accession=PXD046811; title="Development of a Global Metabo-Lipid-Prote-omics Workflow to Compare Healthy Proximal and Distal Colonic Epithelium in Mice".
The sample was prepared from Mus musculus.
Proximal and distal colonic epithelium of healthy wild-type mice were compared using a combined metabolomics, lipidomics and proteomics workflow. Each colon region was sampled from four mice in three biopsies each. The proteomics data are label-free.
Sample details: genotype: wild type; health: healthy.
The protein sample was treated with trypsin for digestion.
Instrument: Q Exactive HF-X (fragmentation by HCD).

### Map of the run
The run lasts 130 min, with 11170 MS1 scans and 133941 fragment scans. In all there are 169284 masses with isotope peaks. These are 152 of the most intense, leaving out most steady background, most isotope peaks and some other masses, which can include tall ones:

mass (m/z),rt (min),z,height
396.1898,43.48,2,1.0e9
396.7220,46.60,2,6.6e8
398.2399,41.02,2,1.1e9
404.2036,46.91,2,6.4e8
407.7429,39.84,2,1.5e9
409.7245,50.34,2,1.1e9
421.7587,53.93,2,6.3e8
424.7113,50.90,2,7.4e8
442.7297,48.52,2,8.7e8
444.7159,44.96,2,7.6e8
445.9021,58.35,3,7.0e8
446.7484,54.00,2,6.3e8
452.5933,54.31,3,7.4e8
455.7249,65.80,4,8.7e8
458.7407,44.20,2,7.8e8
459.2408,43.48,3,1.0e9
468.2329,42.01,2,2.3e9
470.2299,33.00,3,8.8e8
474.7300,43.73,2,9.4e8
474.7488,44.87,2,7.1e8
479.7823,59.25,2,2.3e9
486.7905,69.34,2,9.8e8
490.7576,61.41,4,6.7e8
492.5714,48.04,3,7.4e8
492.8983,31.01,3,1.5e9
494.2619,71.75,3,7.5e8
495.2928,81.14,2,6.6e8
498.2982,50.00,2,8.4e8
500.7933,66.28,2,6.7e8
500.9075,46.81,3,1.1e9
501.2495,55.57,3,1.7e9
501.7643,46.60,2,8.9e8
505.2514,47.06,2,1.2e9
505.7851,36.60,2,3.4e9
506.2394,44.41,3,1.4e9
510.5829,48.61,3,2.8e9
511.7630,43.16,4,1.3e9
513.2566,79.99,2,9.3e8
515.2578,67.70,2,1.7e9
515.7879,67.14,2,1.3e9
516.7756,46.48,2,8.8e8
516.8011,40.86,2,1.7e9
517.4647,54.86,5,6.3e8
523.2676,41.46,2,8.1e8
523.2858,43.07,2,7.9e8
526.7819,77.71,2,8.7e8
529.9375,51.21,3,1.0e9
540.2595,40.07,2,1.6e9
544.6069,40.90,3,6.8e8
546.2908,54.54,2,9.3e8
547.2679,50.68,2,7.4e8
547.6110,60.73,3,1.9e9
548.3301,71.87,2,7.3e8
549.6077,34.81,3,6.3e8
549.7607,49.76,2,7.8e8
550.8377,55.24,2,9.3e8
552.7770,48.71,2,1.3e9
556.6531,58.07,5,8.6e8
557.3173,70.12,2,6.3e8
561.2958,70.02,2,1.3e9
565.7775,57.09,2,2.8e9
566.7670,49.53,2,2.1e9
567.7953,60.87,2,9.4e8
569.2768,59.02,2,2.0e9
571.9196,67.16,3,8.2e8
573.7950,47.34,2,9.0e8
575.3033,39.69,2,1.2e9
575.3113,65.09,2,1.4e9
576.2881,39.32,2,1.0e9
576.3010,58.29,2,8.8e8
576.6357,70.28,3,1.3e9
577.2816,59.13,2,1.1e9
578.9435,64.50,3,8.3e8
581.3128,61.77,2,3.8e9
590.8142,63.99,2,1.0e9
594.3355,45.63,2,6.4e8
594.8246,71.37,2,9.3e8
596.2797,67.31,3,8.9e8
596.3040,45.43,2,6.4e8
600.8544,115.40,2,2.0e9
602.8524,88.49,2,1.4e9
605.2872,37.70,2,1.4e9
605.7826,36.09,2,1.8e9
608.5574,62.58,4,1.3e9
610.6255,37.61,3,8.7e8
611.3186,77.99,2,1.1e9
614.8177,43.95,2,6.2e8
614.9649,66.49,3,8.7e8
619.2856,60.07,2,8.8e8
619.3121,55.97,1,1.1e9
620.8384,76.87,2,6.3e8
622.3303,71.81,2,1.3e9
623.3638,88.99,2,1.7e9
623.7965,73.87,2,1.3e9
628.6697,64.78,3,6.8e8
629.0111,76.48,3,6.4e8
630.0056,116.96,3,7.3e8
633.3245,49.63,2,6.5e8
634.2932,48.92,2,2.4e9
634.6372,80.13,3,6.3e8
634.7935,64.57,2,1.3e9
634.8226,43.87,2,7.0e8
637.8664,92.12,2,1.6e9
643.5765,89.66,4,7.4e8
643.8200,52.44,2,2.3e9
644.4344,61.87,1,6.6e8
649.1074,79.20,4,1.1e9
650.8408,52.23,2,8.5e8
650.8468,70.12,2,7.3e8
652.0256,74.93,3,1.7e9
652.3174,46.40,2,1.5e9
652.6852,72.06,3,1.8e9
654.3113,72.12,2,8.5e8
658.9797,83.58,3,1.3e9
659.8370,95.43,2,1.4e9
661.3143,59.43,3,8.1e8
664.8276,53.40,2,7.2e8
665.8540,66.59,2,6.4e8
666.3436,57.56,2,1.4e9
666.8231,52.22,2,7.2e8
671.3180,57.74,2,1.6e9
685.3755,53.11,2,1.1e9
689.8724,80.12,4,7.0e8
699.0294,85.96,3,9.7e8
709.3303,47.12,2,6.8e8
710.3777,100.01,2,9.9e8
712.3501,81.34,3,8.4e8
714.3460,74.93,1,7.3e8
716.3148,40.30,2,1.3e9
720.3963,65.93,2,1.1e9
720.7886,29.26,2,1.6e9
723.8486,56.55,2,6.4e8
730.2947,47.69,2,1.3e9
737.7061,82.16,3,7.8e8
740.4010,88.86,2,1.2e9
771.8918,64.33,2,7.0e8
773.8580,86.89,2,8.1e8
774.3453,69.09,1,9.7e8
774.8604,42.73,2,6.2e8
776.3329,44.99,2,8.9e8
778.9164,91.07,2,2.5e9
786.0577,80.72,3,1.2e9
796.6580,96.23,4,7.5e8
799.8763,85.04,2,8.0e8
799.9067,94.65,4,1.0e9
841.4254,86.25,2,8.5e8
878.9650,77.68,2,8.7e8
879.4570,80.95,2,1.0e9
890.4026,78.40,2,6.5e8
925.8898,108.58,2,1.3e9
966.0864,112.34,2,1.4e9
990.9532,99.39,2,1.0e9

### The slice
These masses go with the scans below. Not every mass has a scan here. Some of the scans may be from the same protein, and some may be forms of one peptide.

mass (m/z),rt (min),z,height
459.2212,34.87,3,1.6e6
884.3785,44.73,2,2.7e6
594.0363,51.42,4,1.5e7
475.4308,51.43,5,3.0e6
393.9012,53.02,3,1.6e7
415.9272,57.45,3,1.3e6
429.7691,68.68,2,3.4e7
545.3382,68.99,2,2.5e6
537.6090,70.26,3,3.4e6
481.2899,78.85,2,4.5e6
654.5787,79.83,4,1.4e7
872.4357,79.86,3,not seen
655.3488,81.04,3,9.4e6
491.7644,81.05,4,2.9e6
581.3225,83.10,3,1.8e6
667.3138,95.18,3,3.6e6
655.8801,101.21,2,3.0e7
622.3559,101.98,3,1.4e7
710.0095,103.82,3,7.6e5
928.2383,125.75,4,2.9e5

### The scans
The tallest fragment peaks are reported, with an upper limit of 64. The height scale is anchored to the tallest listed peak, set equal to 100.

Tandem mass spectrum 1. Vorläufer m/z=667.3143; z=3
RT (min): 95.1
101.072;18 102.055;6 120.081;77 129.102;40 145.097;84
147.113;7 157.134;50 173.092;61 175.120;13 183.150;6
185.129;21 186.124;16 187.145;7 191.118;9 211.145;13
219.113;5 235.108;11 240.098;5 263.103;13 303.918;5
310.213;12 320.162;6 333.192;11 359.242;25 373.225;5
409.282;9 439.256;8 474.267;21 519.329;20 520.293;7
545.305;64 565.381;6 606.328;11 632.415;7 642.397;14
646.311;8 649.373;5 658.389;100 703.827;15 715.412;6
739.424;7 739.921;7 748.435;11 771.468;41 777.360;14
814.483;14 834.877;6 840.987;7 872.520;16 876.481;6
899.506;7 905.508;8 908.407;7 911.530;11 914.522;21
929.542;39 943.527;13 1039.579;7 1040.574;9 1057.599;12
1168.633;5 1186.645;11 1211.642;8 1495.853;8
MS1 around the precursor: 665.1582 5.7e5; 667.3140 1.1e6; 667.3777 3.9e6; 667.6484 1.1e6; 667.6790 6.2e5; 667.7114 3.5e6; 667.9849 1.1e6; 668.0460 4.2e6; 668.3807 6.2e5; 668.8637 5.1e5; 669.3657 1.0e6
Top candidate: ALFDFN(+0.98)GNDEEDLPFKK - very high
Annotation: imm E 102.055, imm F 120.081, y1-H2O 129.102, y1 147.113, a2 157.134, b2 185.129, internal PFK 373.225, y4 519.329, y5 632.415, y11 2+ 646.311, y12 2+ 703.827, y13 2+ 777.360, y14 2+ 834.877, y7 876.481, y15 2+ 908.407

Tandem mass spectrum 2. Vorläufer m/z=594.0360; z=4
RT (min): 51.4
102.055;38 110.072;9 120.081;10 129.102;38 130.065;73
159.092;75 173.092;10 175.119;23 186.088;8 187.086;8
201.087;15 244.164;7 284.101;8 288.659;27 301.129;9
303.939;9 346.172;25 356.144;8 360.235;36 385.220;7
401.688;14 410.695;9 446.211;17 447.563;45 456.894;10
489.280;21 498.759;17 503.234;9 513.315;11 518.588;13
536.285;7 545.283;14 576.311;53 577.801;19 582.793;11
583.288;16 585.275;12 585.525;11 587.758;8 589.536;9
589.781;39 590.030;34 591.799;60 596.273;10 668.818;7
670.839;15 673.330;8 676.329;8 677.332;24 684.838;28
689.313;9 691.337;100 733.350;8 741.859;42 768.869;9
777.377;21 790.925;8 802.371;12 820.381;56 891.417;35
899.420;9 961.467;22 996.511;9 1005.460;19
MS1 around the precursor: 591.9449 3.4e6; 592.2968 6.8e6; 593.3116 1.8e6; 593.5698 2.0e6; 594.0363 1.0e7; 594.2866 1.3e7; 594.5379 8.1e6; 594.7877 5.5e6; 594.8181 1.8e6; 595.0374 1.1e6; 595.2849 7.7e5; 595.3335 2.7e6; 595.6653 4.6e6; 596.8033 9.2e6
Top candidate: IRDKPEEQWWNAEDSEGKR - very high
Annotation: imm E 102.055, imm W 159.092, internal AE-CO 173.092, y1 175.119, internal NA 186.088, internal AE 201.087, y5 2+ 288.659, internal WN 301.129, y6 2+ 346.172, internal PEE 356.144, y3 360.235, b3 385.220, y7-H2O 2+ 401.688, y7 2+ 410.695, y8 2+ 446.211, b10 3+ 456.894, y4 489.280, b8 2+ 498.759, y9 2+ 503.234, b4 513.315, b12 3+ 518.588, y5 576.311, b9-H2O 2+ 582.793, b9-NH3 2+ 583.288, y10-NH3 2+ 587.758, precursor-H2O 4+ 589.536, precursor-NH3 4+ 589.781, precursor-NH3 4+ iso1 590.030, b9 2+ 591.799, y10 2+ 596.273, y6-H2O 673.330, b10-NH3 2+ 676.329, b10 2+ 684.838, y11 2+ 689.313, y6 691.337, b11-NH3 2+ 733.350, b11 2+ 741.859, b12-NH3 2+ 768.869, b12 2+ 777.377, y7-H2O 802.371, y7 820.381, y8 891.417, b14 2+ 899.420, b8 996.511, y9 1005.460

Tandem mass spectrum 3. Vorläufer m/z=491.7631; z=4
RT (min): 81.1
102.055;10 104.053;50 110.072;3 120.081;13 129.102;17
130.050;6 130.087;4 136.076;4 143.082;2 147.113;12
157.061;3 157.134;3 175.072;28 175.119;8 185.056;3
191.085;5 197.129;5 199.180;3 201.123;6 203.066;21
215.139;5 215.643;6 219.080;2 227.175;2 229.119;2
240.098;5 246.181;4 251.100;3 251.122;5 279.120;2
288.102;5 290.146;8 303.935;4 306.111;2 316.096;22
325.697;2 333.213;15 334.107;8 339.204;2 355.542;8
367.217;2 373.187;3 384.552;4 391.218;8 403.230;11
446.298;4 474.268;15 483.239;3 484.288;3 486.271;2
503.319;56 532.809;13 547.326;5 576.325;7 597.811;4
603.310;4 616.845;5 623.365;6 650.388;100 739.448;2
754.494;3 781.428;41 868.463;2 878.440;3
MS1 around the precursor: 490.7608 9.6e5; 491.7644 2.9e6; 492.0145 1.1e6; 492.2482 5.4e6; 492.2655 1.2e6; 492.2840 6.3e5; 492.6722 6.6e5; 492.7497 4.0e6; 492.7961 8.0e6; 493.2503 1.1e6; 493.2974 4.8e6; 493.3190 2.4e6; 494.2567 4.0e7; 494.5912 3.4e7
Top candidate: KIASFLDKTLDEEALDR - high
Annotation: imm E 102.055, imm F 120.081, y1 175.119, y2 290.146, y3 403.230, y4 474.268, b5 547.326, y5 603.310, b11 2+ 616.845
Likely co-fragmented peptide: DSMFGISVK (2+), giving y1 147.113, b2 203.066, y2 246.181, y3 333.213, b3 334.107, y4 446.298, y5 503.319, y6 650.388, y7 781.428, y8 868.463

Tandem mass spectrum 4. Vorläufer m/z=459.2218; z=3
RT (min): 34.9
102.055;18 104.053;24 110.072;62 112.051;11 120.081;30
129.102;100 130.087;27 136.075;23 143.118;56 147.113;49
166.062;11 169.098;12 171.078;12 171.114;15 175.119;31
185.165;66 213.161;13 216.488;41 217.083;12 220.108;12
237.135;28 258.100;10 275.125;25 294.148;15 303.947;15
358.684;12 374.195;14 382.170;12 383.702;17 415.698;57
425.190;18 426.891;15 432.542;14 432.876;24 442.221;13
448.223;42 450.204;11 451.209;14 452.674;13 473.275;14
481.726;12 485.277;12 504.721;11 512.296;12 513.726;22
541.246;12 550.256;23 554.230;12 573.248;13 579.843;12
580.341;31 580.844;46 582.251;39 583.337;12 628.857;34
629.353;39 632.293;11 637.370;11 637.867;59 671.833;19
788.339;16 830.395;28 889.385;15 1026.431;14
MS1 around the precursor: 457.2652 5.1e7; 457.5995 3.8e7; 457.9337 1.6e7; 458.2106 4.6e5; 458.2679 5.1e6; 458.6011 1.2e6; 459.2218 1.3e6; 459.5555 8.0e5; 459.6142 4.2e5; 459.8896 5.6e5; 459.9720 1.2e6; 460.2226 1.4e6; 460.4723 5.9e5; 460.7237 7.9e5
Top candidate: IVHHTSFEMM(+15.99)K - high; IVHHTSFEM(+15.99)MK - very low
The doubt is over which residue is modified.
Annotation for the leading candidate: imm E 102.055, imm M 104.053, imm H 110.072, imm F 120.081, y1-H2O 129.102, y1-NH3 130.087, y1 147.113, a2 185.165, b2 213.161, y2 294.148, internal VHH 374.195, y3 425.190, y8-CH4SO 2+ 481.726, y8-H2O 2+ 504.721, y8 2+ 513.726, y9-CH4SO 2+ 550.256, y4 554.230, y9-H2O 2+ 573.248, y9 2+ 582.251, y6 788.339, y7 889.385, y8 1026.431

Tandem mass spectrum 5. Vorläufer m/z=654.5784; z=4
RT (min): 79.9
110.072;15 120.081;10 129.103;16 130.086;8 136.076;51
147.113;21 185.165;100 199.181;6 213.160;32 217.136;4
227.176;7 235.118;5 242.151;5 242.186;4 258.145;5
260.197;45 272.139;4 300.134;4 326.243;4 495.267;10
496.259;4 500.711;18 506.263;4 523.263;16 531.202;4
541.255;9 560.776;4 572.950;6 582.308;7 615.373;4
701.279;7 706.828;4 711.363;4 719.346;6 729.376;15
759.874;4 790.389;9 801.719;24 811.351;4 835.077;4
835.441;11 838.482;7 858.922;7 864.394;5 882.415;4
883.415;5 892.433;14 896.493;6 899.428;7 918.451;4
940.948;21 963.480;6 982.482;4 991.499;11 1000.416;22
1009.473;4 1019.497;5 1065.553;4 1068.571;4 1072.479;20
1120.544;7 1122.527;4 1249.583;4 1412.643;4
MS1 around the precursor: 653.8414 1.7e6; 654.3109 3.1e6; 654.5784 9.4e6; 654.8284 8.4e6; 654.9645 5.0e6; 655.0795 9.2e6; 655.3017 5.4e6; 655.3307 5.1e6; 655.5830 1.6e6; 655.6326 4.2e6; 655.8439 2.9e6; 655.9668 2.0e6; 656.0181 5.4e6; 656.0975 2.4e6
Top candidate: LVSGIQHPGSAGVYETTQHFMDIK - very high
Annotation: imm H 110.072, imm F 120.081, y1-H2O 129.103, y1-NH3 130.086, imm Y 136.076, y1 147.113, a2 185.165, b2 213.160, internal HP 235.118, internal IQ 242.151, y2-H2O 242.186, internal SGI 258.145, y2 260.197, y4 506.263, internal HFMD 531.202, y9 2+ 560.776, y11 2+ 706.828, y6 790.389, y22 3+ 801.719, y16-H2O 2+ 883.415, y7 918.451, y17 2+ 940.948, y18 2+ 1009.473, y8 1019.497, y9 1120.544, y10 1249.583, y11 1412.643

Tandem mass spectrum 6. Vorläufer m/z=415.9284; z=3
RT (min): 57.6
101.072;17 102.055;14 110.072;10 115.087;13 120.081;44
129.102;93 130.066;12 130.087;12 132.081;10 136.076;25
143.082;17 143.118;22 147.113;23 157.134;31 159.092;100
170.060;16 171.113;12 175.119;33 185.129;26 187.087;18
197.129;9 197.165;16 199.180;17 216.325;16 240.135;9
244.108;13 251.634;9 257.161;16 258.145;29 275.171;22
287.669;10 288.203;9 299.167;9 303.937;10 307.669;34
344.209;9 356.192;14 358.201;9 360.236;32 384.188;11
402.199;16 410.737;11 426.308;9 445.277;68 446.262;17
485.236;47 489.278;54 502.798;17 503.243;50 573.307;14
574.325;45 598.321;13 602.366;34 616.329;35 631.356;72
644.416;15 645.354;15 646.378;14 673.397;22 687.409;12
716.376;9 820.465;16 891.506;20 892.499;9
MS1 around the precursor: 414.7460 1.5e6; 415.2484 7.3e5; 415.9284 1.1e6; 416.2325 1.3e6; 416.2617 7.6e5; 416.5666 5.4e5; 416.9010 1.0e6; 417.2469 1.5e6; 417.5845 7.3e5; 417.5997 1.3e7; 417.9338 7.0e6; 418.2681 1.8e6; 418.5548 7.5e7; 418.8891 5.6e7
Top candidate: KIIAFALEGKR - very high
Annotation: imm E 102.055, imm F 120.081, y1 175.119, y3 360.236, y7 2+ 410.737, b4 426.308, y8 2+ 446.262, y4 489.278, y9 2+ 502.798, y5 602.366, b6 644.416, y6 673.397, y7 820.465, y8 891.506

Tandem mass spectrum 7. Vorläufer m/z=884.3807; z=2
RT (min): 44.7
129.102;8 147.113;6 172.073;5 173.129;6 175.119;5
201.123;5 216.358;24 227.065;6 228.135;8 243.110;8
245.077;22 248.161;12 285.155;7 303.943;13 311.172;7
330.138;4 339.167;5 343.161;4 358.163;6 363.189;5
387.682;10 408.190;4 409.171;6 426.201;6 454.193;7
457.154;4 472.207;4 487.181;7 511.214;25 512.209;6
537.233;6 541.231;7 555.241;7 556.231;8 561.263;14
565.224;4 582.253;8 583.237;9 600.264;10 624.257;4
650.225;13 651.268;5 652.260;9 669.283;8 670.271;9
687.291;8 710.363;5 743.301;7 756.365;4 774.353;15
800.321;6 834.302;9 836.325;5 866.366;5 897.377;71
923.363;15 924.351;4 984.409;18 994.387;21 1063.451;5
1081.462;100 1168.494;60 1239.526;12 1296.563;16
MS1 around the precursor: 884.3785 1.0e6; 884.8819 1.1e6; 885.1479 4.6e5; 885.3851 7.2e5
Top candidate: EDLNGASPSPGGC(+57.02)YDTK - very high
Annotation: y1-H2O 129.102, y1 147.113, internal NG 172.073, b2-H2O 227.065, internal LN 228.135, internal NGA 243.110, b2 245.077, y2 248.161, internal LNG 285.155, internal NGAS 330.138, internal PSPG 339.167, internal DLN 343.161, b3 358.163, y3 363.189, b4-H2O 454.193, b4 472.207, b5-H2O 511.214, y10 2+ 541.231, b6-H2O 582.253, b6-NH3 583.237, b6 600.264, internal PGGC(+57.02)YD 650.225, b7-H2O 669.283, b7-NH3 670.271, b7 687.291, y6 743.301, y7 800.321, y8 897.377, y9 984.409, y10-H2O 1063.451, y10 1081.462, y11 1168.494, y12 1239.526, y13 1296.563

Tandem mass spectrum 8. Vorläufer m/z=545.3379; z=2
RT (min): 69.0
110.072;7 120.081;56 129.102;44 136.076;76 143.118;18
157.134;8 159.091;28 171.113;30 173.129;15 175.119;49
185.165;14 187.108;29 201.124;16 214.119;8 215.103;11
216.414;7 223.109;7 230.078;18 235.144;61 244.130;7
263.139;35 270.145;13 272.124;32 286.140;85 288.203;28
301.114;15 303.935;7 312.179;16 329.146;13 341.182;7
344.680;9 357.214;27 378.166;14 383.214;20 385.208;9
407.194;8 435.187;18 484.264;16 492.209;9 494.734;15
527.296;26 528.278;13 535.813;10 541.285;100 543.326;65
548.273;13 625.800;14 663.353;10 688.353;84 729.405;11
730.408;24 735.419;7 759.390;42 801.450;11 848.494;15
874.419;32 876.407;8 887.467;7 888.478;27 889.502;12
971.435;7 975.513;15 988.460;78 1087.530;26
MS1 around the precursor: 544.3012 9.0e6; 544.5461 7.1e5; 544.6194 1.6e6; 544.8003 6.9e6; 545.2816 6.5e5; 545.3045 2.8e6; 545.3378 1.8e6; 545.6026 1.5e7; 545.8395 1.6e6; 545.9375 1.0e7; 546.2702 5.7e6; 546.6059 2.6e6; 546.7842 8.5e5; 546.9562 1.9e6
Top candidate: KIIAFALEGK - low
Annotation: imm F 120.081, y1-H2O 129.102, y2-NH3 187.108, y8 848.494
Likely co-fragmented peptide: LGDVYVNDAFGTAHR (3+), giving b2 171.113, y1 175.119, b3 286.140, y2 312.179, y3 383.214, b4 385.208, y4 484.264, y5 541.285, b5 548.273, y6 688.353, y7 759.390, y8 874.419, b8 876.407, y9 988.460, y10 1087.530

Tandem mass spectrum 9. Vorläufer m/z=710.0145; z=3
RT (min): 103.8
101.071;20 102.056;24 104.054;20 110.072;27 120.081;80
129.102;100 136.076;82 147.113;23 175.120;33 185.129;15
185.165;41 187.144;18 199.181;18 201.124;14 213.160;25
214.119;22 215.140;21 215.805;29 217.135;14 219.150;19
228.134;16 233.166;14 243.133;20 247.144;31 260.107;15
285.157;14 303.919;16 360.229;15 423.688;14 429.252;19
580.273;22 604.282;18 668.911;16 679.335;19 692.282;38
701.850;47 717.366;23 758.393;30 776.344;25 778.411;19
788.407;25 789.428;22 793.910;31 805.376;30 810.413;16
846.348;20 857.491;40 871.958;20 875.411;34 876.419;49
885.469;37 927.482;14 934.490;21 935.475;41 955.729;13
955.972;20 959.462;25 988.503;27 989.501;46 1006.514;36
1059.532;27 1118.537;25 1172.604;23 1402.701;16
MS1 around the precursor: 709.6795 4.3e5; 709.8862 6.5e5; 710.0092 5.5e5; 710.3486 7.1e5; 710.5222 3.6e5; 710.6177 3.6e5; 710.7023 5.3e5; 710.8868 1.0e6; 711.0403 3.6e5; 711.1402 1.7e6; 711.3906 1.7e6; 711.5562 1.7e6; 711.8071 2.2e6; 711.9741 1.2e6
Top candidate: MIHGYPM(+15.99)IYAFALNWER - moderate; M(+15.99)IHGYPMIYAFALNWER - very low
The doubt is over which residue is modified.
Annotation for the leading candidate: imm E 102.056, imm M 104.054, imm H 110.072, imm F 120.081, imm Y 136.076, y1 175.120, a2 217.135, b7 2+ 423.688, y4 604.282, y5 717.366, y6 788.407, y7 935.475, b8 959.462, y8-H2O 988.503, y8-NH3 989.501, y8 1006.514
Likely co-fragmented peptide: YQKPVVAAIQGVALGGGLELALGC(+57.02)HYR (4+), giving y6 805.376, b8 857.491, y7 876.419, y9 1118.537, y13 1402.701

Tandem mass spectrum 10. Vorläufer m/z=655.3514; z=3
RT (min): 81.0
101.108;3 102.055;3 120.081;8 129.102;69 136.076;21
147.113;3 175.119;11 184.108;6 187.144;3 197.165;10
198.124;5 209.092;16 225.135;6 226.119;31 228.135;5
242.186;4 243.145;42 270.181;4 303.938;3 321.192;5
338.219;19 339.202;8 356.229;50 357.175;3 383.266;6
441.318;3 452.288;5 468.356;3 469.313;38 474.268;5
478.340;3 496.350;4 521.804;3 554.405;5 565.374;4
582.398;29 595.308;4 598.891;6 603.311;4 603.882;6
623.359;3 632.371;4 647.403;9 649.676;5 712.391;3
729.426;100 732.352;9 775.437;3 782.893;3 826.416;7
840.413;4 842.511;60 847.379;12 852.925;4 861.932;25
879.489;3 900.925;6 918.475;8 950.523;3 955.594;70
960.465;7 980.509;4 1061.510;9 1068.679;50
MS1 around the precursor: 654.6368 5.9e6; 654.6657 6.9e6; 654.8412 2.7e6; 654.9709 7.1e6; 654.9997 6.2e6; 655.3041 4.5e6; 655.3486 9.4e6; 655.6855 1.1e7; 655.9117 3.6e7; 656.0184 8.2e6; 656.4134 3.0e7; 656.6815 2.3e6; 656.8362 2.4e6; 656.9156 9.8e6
Same neutral mass as scan 3, in a different charge state and at about the same time. Shared peaks include scan 3's y1, y4 and y5.
Top candidate: KIASFLDKTLDEEALDR - high
Annotation: a1 101.108, imm E 102.055, imm F 120.081, y1 175.119, b2 242.186, y4 474.268, y10 2+ 595.308, y5 603.311, precursor-NH3 3+ 649.676, y6 732.352, b7 775.437, y13 2+ 782.893, y14 2+ 826.416, y7 847.379, y15-H2O 2+ 852.925, y15 2+ 861.932, y16 2+ 918.475, y8 960.465, y9 1061.510

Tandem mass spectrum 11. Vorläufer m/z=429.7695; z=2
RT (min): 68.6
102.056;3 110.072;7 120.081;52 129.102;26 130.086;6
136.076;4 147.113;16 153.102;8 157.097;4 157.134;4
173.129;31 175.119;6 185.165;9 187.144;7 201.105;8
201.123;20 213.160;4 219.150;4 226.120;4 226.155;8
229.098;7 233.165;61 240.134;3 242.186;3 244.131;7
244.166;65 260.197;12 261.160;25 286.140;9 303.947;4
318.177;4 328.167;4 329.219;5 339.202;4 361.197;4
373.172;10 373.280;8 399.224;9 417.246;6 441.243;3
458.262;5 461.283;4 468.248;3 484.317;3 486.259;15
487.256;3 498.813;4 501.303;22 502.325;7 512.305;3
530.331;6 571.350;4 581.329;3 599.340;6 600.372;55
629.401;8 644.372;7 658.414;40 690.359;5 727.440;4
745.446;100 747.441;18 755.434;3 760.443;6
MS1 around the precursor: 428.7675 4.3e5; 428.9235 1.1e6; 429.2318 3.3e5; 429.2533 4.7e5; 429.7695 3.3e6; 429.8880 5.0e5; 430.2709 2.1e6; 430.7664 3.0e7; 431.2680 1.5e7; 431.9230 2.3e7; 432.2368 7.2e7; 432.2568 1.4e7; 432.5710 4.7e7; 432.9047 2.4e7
Top candidate: ISGVELLK - very high
Annotation: imm E 102.056, y1-H2O 129.102, y1-NH3 130.086, y1 147.113, a2 173.129, b2 201.123, internal SGV-H2O 226.120, b3-H2O 240.134, y2-H2O 242.186, internal SGV 244.131, y2 260.197, internal GVE 286.140, b4-H2O 339.202, internal SGVE 373.172, y3 373.280, internal GVEL 399.224, a5 458.262, b5-H2O 468.248, y4-H2O 484.317, b5 486.259, y4 502.325, b6-H2O 581.329, b6 599.340, y6 658.414, y7-H2O 727.440, y7 745.446

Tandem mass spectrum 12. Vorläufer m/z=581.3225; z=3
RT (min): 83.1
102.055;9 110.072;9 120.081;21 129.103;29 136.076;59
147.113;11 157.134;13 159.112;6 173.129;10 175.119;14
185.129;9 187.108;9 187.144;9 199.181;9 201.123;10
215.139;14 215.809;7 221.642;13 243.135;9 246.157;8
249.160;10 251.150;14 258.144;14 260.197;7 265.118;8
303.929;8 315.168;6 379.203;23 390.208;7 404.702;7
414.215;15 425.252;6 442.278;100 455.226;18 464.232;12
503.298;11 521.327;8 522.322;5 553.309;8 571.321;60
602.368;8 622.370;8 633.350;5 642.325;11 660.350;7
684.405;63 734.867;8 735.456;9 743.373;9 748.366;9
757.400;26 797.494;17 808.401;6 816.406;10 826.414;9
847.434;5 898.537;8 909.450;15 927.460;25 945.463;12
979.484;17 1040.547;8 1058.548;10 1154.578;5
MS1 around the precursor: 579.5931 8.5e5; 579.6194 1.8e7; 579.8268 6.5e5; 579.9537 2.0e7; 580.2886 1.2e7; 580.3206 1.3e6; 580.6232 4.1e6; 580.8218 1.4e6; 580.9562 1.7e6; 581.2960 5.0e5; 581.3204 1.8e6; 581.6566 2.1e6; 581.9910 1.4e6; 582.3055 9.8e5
Top candidate: IHYLDTTTLIEPVAR - very high
Annotation: imm E 102.055, imm H 110.072, imm Y 136.076, y1 175.119, internal TL-CO 187.144, internal TL 215.139, y4 2+ 221.642, internal IE 243.135, y2 246.157, b2 251.150, b3 414.215, y4-NH3 425.252, y4 442.278, b8-H2O 2+ 464.232, y5-H2O 553.309, y5 571.321, b5 642.325, y6 684.405, b6 743.373, y7 797.494, b7-H2O 826.414, y8 898.537, b8-H2O 927.460, b8 945.463, b9-H2O 1040.547, b9 1058.548

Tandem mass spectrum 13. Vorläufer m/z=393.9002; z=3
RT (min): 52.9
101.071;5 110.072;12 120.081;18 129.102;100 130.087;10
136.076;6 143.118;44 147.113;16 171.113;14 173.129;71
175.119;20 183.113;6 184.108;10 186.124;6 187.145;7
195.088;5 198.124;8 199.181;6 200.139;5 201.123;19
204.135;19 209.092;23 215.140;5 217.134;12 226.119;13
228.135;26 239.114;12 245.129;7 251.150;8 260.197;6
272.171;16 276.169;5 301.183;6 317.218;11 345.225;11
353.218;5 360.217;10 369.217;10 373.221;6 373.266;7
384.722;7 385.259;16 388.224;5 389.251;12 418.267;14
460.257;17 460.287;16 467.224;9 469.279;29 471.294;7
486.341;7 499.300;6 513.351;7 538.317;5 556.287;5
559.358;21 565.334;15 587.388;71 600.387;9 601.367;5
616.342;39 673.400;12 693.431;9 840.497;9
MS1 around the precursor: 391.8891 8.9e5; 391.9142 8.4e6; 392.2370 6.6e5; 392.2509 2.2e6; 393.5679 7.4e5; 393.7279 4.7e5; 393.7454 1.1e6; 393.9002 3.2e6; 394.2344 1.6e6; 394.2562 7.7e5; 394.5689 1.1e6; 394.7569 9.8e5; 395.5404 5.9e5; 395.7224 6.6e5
Top candidate: THLDISKLPR - high
Annotation: imm H 110.072, y1 175.119, b2 239.114, y2 272.171, y9 3+ 360.217, y3 385.259, precursor-NH3 3+ 388.224, b4 467.224, y8 2+ 471.294, y4 513.351, y5 600.387
Likely co-fragmented peptide: NKPFKFTLGK (3+), giving y1 147.113, y2 204.135, y3 317.218, y4 418.267, y5 565.334, y6 693.431, y7 840.497

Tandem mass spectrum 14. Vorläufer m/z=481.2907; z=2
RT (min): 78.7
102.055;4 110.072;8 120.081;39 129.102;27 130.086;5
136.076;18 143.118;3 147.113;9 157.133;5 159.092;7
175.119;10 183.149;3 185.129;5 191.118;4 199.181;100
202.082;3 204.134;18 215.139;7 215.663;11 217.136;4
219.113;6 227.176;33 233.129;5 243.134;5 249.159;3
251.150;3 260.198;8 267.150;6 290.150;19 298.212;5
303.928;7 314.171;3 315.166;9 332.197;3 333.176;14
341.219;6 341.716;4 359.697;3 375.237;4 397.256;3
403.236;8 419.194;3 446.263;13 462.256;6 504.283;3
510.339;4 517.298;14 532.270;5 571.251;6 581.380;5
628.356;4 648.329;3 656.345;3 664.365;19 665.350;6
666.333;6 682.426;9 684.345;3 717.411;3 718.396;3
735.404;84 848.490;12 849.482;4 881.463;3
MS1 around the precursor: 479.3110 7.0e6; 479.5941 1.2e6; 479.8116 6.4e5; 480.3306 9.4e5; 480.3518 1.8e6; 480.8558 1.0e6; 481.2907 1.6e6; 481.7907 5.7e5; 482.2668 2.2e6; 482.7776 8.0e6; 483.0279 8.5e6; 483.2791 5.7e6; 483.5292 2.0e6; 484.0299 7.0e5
Top candidate: IIAFALEGK - very high
Annotation: imm E 102.055, imm F 120.081, y1-H2O 129.102, y1-NH3 130.086, y1 147.113, internal IA-CO 157.133, internal IA 185.129, internal AF-CO 191.118, a2 199.181, y2 204.134, internal LE-CO 215.139, internal AF 219.113, b2 227.176, internal LE 243.134, internal AFA 290.150, b3 298.212, internal ALE 314.171, y3-H2O 315.166, internal IAF 332.197, y3 333.176, internal IAFA 403.236, y4 446.263, y5 517.298, y6 664.365, y7 735.404, y8 848.490

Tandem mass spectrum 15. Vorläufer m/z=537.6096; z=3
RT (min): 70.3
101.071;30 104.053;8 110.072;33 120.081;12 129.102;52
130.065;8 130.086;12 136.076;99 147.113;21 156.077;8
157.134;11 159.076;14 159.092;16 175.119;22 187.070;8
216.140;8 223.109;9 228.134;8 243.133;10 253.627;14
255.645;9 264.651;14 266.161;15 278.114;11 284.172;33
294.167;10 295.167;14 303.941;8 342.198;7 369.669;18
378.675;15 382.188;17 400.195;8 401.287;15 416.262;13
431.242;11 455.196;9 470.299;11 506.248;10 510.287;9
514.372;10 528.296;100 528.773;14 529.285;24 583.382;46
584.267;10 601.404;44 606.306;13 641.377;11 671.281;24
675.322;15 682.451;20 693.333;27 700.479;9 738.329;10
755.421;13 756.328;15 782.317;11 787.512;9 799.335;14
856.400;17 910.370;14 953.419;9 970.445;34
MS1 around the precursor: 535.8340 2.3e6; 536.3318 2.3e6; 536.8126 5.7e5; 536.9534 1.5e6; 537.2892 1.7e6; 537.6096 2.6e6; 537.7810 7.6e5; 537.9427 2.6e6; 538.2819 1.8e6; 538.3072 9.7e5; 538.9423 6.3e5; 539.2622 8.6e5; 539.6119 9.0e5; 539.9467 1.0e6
Top candidate: KGYWASYNIPFHK - very high
Annotation: imm H 110.072, imm F 120.081, y1-H2O 129.102, y1-NH3 130.086, imm Y 136.076, y1 147.113, internal AS 159.076, imm W 159.092, internal NI 228.134, y4 2+ 264.651, y2-H2O 266.161, internal YN 278.114, y2 284.172, internal PFH 382.188, y3 431.242, y4-H2O 510.287, y4 528.296, b5 606.306, y5 641.377, b6-H2O 675.322, b6 693.333, y6 755.421, b7 856.400, b8-NH3 953.419, b8 970.445
Likely co-fragmented peptide: KLLDLVQQSC(+57.02)NYK (3+), giving b4 470.299, b5 583.382, y5 671.281, b6 682.451

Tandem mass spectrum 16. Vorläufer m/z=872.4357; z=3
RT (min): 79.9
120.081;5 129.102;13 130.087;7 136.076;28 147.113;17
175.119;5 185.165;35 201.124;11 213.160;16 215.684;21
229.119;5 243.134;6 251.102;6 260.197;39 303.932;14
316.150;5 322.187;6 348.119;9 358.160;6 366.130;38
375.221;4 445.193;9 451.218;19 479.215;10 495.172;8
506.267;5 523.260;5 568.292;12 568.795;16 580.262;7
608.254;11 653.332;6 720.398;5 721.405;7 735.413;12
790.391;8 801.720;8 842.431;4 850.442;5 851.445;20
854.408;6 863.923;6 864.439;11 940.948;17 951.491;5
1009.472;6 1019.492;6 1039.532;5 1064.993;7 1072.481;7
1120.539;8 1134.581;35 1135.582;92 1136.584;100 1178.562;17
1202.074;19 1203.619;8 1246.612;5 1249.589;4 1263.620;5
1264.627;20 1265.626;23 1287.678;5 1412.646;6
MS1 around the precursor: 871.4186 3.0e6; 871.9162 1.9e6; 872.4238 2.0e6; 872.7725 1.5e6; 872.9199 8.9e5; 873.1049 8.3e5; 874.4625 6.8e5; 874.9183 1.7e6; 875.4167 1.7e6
Same neutral mass as scan 5, in a different charge state and at about the same time. The peaks in common include that scan's y6, y8, y9, y10, y11, y17 2+, y18 2+ and y22 3+.
Top candidate: LVSGIQHPGSAGVYETTQHFMDIK - very high
Annotation: imm F 120.081, y1-H2O 129.102, y1-NH3 130.087, imm Y 136.076, y1 147.113, a2 185.165, b2 213.160, y2 260.197, y3 375.221, y7-NH3 2+ 451.218, y4 506.267, y5 653.332, b7 735.413, y6 790.391, y22 3+ 801.720, y15 2+ 863.923, y17 2+ 940.948, y18 2+ 1009.472, y8 1019.492, y19-NH3 2+ 1064.993, y9 1120.539, b22 2+ 1178.562, y22 2+ 1202.074, y10 1249.589, y11 1412.646

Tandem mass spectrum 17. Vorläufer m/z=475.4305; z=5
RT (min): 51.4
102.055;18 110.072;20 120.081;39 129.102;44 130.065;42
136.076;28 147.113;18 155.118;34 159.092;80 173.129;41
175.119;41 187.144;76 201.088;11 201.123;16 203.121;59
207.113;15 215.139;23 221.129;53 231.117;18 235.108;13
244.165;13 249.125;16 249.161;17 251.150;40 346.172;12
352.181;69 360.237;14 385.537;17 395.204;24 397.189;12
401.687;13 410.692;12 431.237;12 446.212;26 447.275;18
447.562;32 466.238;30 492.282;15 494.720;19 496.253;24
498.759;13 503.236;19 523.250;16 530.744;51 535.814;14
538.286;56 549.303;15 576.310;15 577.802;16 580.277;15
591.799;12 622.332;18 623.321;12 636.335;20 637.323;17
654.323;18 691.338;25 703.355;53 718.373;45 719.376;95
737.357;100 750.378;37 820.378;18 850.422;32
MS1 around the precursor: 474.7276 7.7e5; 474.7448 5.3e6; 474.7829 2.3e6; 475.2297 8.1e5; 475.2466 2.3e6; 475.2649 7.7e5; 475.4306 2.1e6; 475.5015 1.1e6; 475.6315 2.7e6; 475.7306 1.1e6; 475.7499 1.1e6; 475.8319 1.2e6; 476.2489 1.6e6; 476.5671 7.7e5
Same neutral mass as scan 2, at another charge and at about the same time. Recurring here: that scan's y3, y5, y6, y6 2+, y7, y7 2+, y8 2+ and y9 2+.
Top candidate: IRDKPEEQWWNAEDSEGKR - very high
Annotation: imm E 102.055, imm W 159.092, y1 175.119, y6 3+ 231.117, y6 2+ 346.172, y3 360.237, y7-H2O 2+ 401.687, y7 2+ 410.692, y8 2+ 446.212, y9-NH3 2+ 494.720, b8 2+ 498.759, y9 2+ 503.236, y5 576.310, b9 2+ 591.799, y6 691.338, y7 820.378

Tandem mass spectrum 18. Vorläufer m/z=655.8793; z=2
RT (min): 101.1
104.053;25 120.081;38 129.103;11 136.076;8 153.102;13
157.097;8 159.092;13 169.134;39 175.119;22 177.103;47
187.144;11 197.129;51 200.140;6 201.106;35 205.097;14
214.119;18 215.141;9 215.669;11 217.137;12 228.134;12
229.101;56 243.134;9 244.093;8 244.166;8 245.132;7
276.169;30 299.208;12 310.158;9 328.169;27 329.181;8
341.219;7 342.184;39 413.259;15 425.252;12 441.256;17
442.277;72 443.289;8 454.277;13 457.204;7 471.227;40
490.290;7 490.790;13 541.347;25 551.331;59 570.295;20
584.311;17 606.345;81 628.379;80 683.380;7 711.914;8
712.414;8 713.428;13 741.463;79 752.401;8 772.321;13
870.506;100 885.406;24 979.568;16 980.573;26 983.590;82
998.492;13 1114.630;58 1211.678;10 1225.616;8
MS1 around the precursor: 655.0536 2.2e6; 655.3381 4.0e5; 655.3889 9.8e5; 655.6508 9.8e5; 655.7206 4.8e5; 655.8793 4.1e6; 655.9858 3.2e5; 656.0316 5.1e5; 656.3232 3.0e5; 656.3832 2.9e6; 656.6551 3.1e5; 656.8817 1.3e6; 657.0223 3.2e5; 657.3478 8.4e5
Top candidate: VPMLELSVPGIR - very high
Annotation: imm M 104.053, a2 169.134, y1 175.119, b2 197.129, internal PM-CO 201.106, internal LE-CO 215.141, internal ML-CO 217.137, internal PM 229.101, internal LE 243.134, internal ML 245.132, b3-H2O 310.158, b3 328.169, internal PML 342.184, a4 413.259, y4-NH3 425.252, b4 441.256, y4 442.277, internal PMLE 471.227, y5 541.347, b5 570.295, internal PMLEL 584.311, y11 2+ 606.345, y6 628.379, b6 683.380, y7 741.463, b7-H2O 752.401, y8 870.506, y9 983.590, y10 1114.630, y11 1211.678

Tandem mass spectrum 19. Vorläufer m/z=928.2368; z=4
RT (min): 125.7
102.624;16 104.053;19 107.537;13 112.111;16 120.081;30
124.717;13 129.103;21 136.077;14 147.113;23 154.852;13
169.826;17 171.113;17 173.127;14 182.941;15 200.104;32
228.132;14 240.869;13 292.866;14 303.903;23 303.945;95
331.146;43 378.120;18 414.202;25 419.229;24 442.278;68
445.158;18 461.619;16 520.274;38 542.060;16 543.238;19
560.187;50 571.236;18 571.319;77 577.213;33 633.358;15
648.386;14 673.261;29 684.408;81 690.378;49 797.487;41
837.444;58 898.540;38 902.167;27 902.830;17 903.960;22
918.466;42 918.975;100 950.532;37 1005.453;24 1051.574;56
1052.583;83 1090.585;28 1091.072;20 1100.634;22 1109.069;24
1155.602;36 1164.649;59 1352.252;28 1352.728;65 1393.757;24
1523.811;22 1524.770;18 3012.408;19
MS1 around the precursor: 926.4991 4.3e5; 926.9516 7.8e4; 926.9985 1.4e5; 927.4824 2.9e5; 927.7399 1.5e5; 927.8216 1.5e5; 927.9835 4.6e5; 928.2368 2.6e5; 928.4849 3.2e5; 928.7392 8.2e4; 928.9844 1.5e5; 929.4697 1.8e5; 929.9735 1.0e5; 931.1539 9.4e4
Top candidate: IGDQEFDSLPALLEFYKIHYLDTTTLIEPVAR with an M+2 precursor - high
Annotation: imm F 120.081, imm Y 136.077, b2 171.113, b4 414.202, y4 442.278, b5 543.238, y5 571.319, y6 684.408, y7 797.487, y8 898.540, b9 1005.453, y18 2+ 1090.585, y10 1100.634, b19 2+ 1109.069, y23 2+ 1352.252

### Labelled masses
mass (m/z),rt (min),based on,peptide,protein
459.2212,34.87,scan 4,IVHHTSFEMM(+15.99)K (site uncertain),Sult1b1
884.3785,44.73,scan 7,EDLNGASPSPGGC(+57.02)YDTK,Plbd1
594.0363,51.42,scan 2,IRDKPEEQWWNAEDSEGKR,Crk
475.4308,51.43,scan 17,IRDKPEEQWWNAEDSEGKR,Crk
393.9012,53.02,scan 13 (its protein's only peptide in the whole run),THLDISKLPR,Ppp1r14d (rests on one peptide)
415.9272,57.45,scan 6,KIIAFALEGKR,Tgoln1 (or a close relative)
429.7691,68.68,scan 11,ISGVELLK,Sult1b1
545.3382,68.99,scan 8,KIIAFALEGK (uncertain),"Tgoln1 (or a close relative), if the peptide is right"
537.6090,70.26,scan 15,KGYWASYNIPFHK,Plbd1
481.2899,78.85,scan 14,IIAFALEGK,Tgoln1 (or a close relative)
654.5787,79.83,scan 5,LVSGIQHPGSAGVYETTQHFMDIK,Lman1
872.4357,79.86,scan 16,LVSGIQHPGSAGVYETTQHFMDIK,Lman1
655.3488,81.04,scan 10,KIASFLDKTLDEEALDR,Sult1b1
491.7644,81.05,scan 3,KIASFLDKTLDEEALDR,Sult1b1
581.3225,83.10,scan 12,IHYLDTTTLIEPVAR,Crk
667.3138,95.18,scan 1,ALFDFN(+0.98)GNDEEDLPFKK,Crk
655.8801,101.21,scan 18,VPMLELSVPGIR,Sult1b1
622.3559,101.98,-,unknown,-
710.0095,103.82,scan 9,MIHGYPM(+15.99)IYAFALNWER (site uncertain),Sult1b1
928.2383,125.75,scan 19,IGDQEFDSLPALLEFYKIHYLDTTTLIEPVAR with an M+2 precursor,Crk

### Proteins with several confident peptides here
- Scans 1, 2, 12, 17 and 19: 4 peptides of Adapter molecule crk (Crk, Q64010). These scans cover residues 89-120, 139-155 and 161-179 of its 304 residues.
- Scans 3, 4, 9, 10, 11 and 18: 5 peptides of Sulfotransferase 1B1 (Sult1b1, Q9QWG7). These scans cover residues 14-30, 79-98 and 207-234 of its 299 residues.
- Scans 6 and 14: 2 peptides of Trans-Golgi network integral membrane protein 1 (Tgoln1, Q62313). These scans cover residues 324-334 of its 353 residues. Each could also come from a close relative. Scan 8 may belong here too.
- Scans 7 and 15: 2 peptides of Phospholipase B-like 1 (Plbd1, Q8VCI0). These scans cover residues 396-408 and 478-494 of its 550 residues.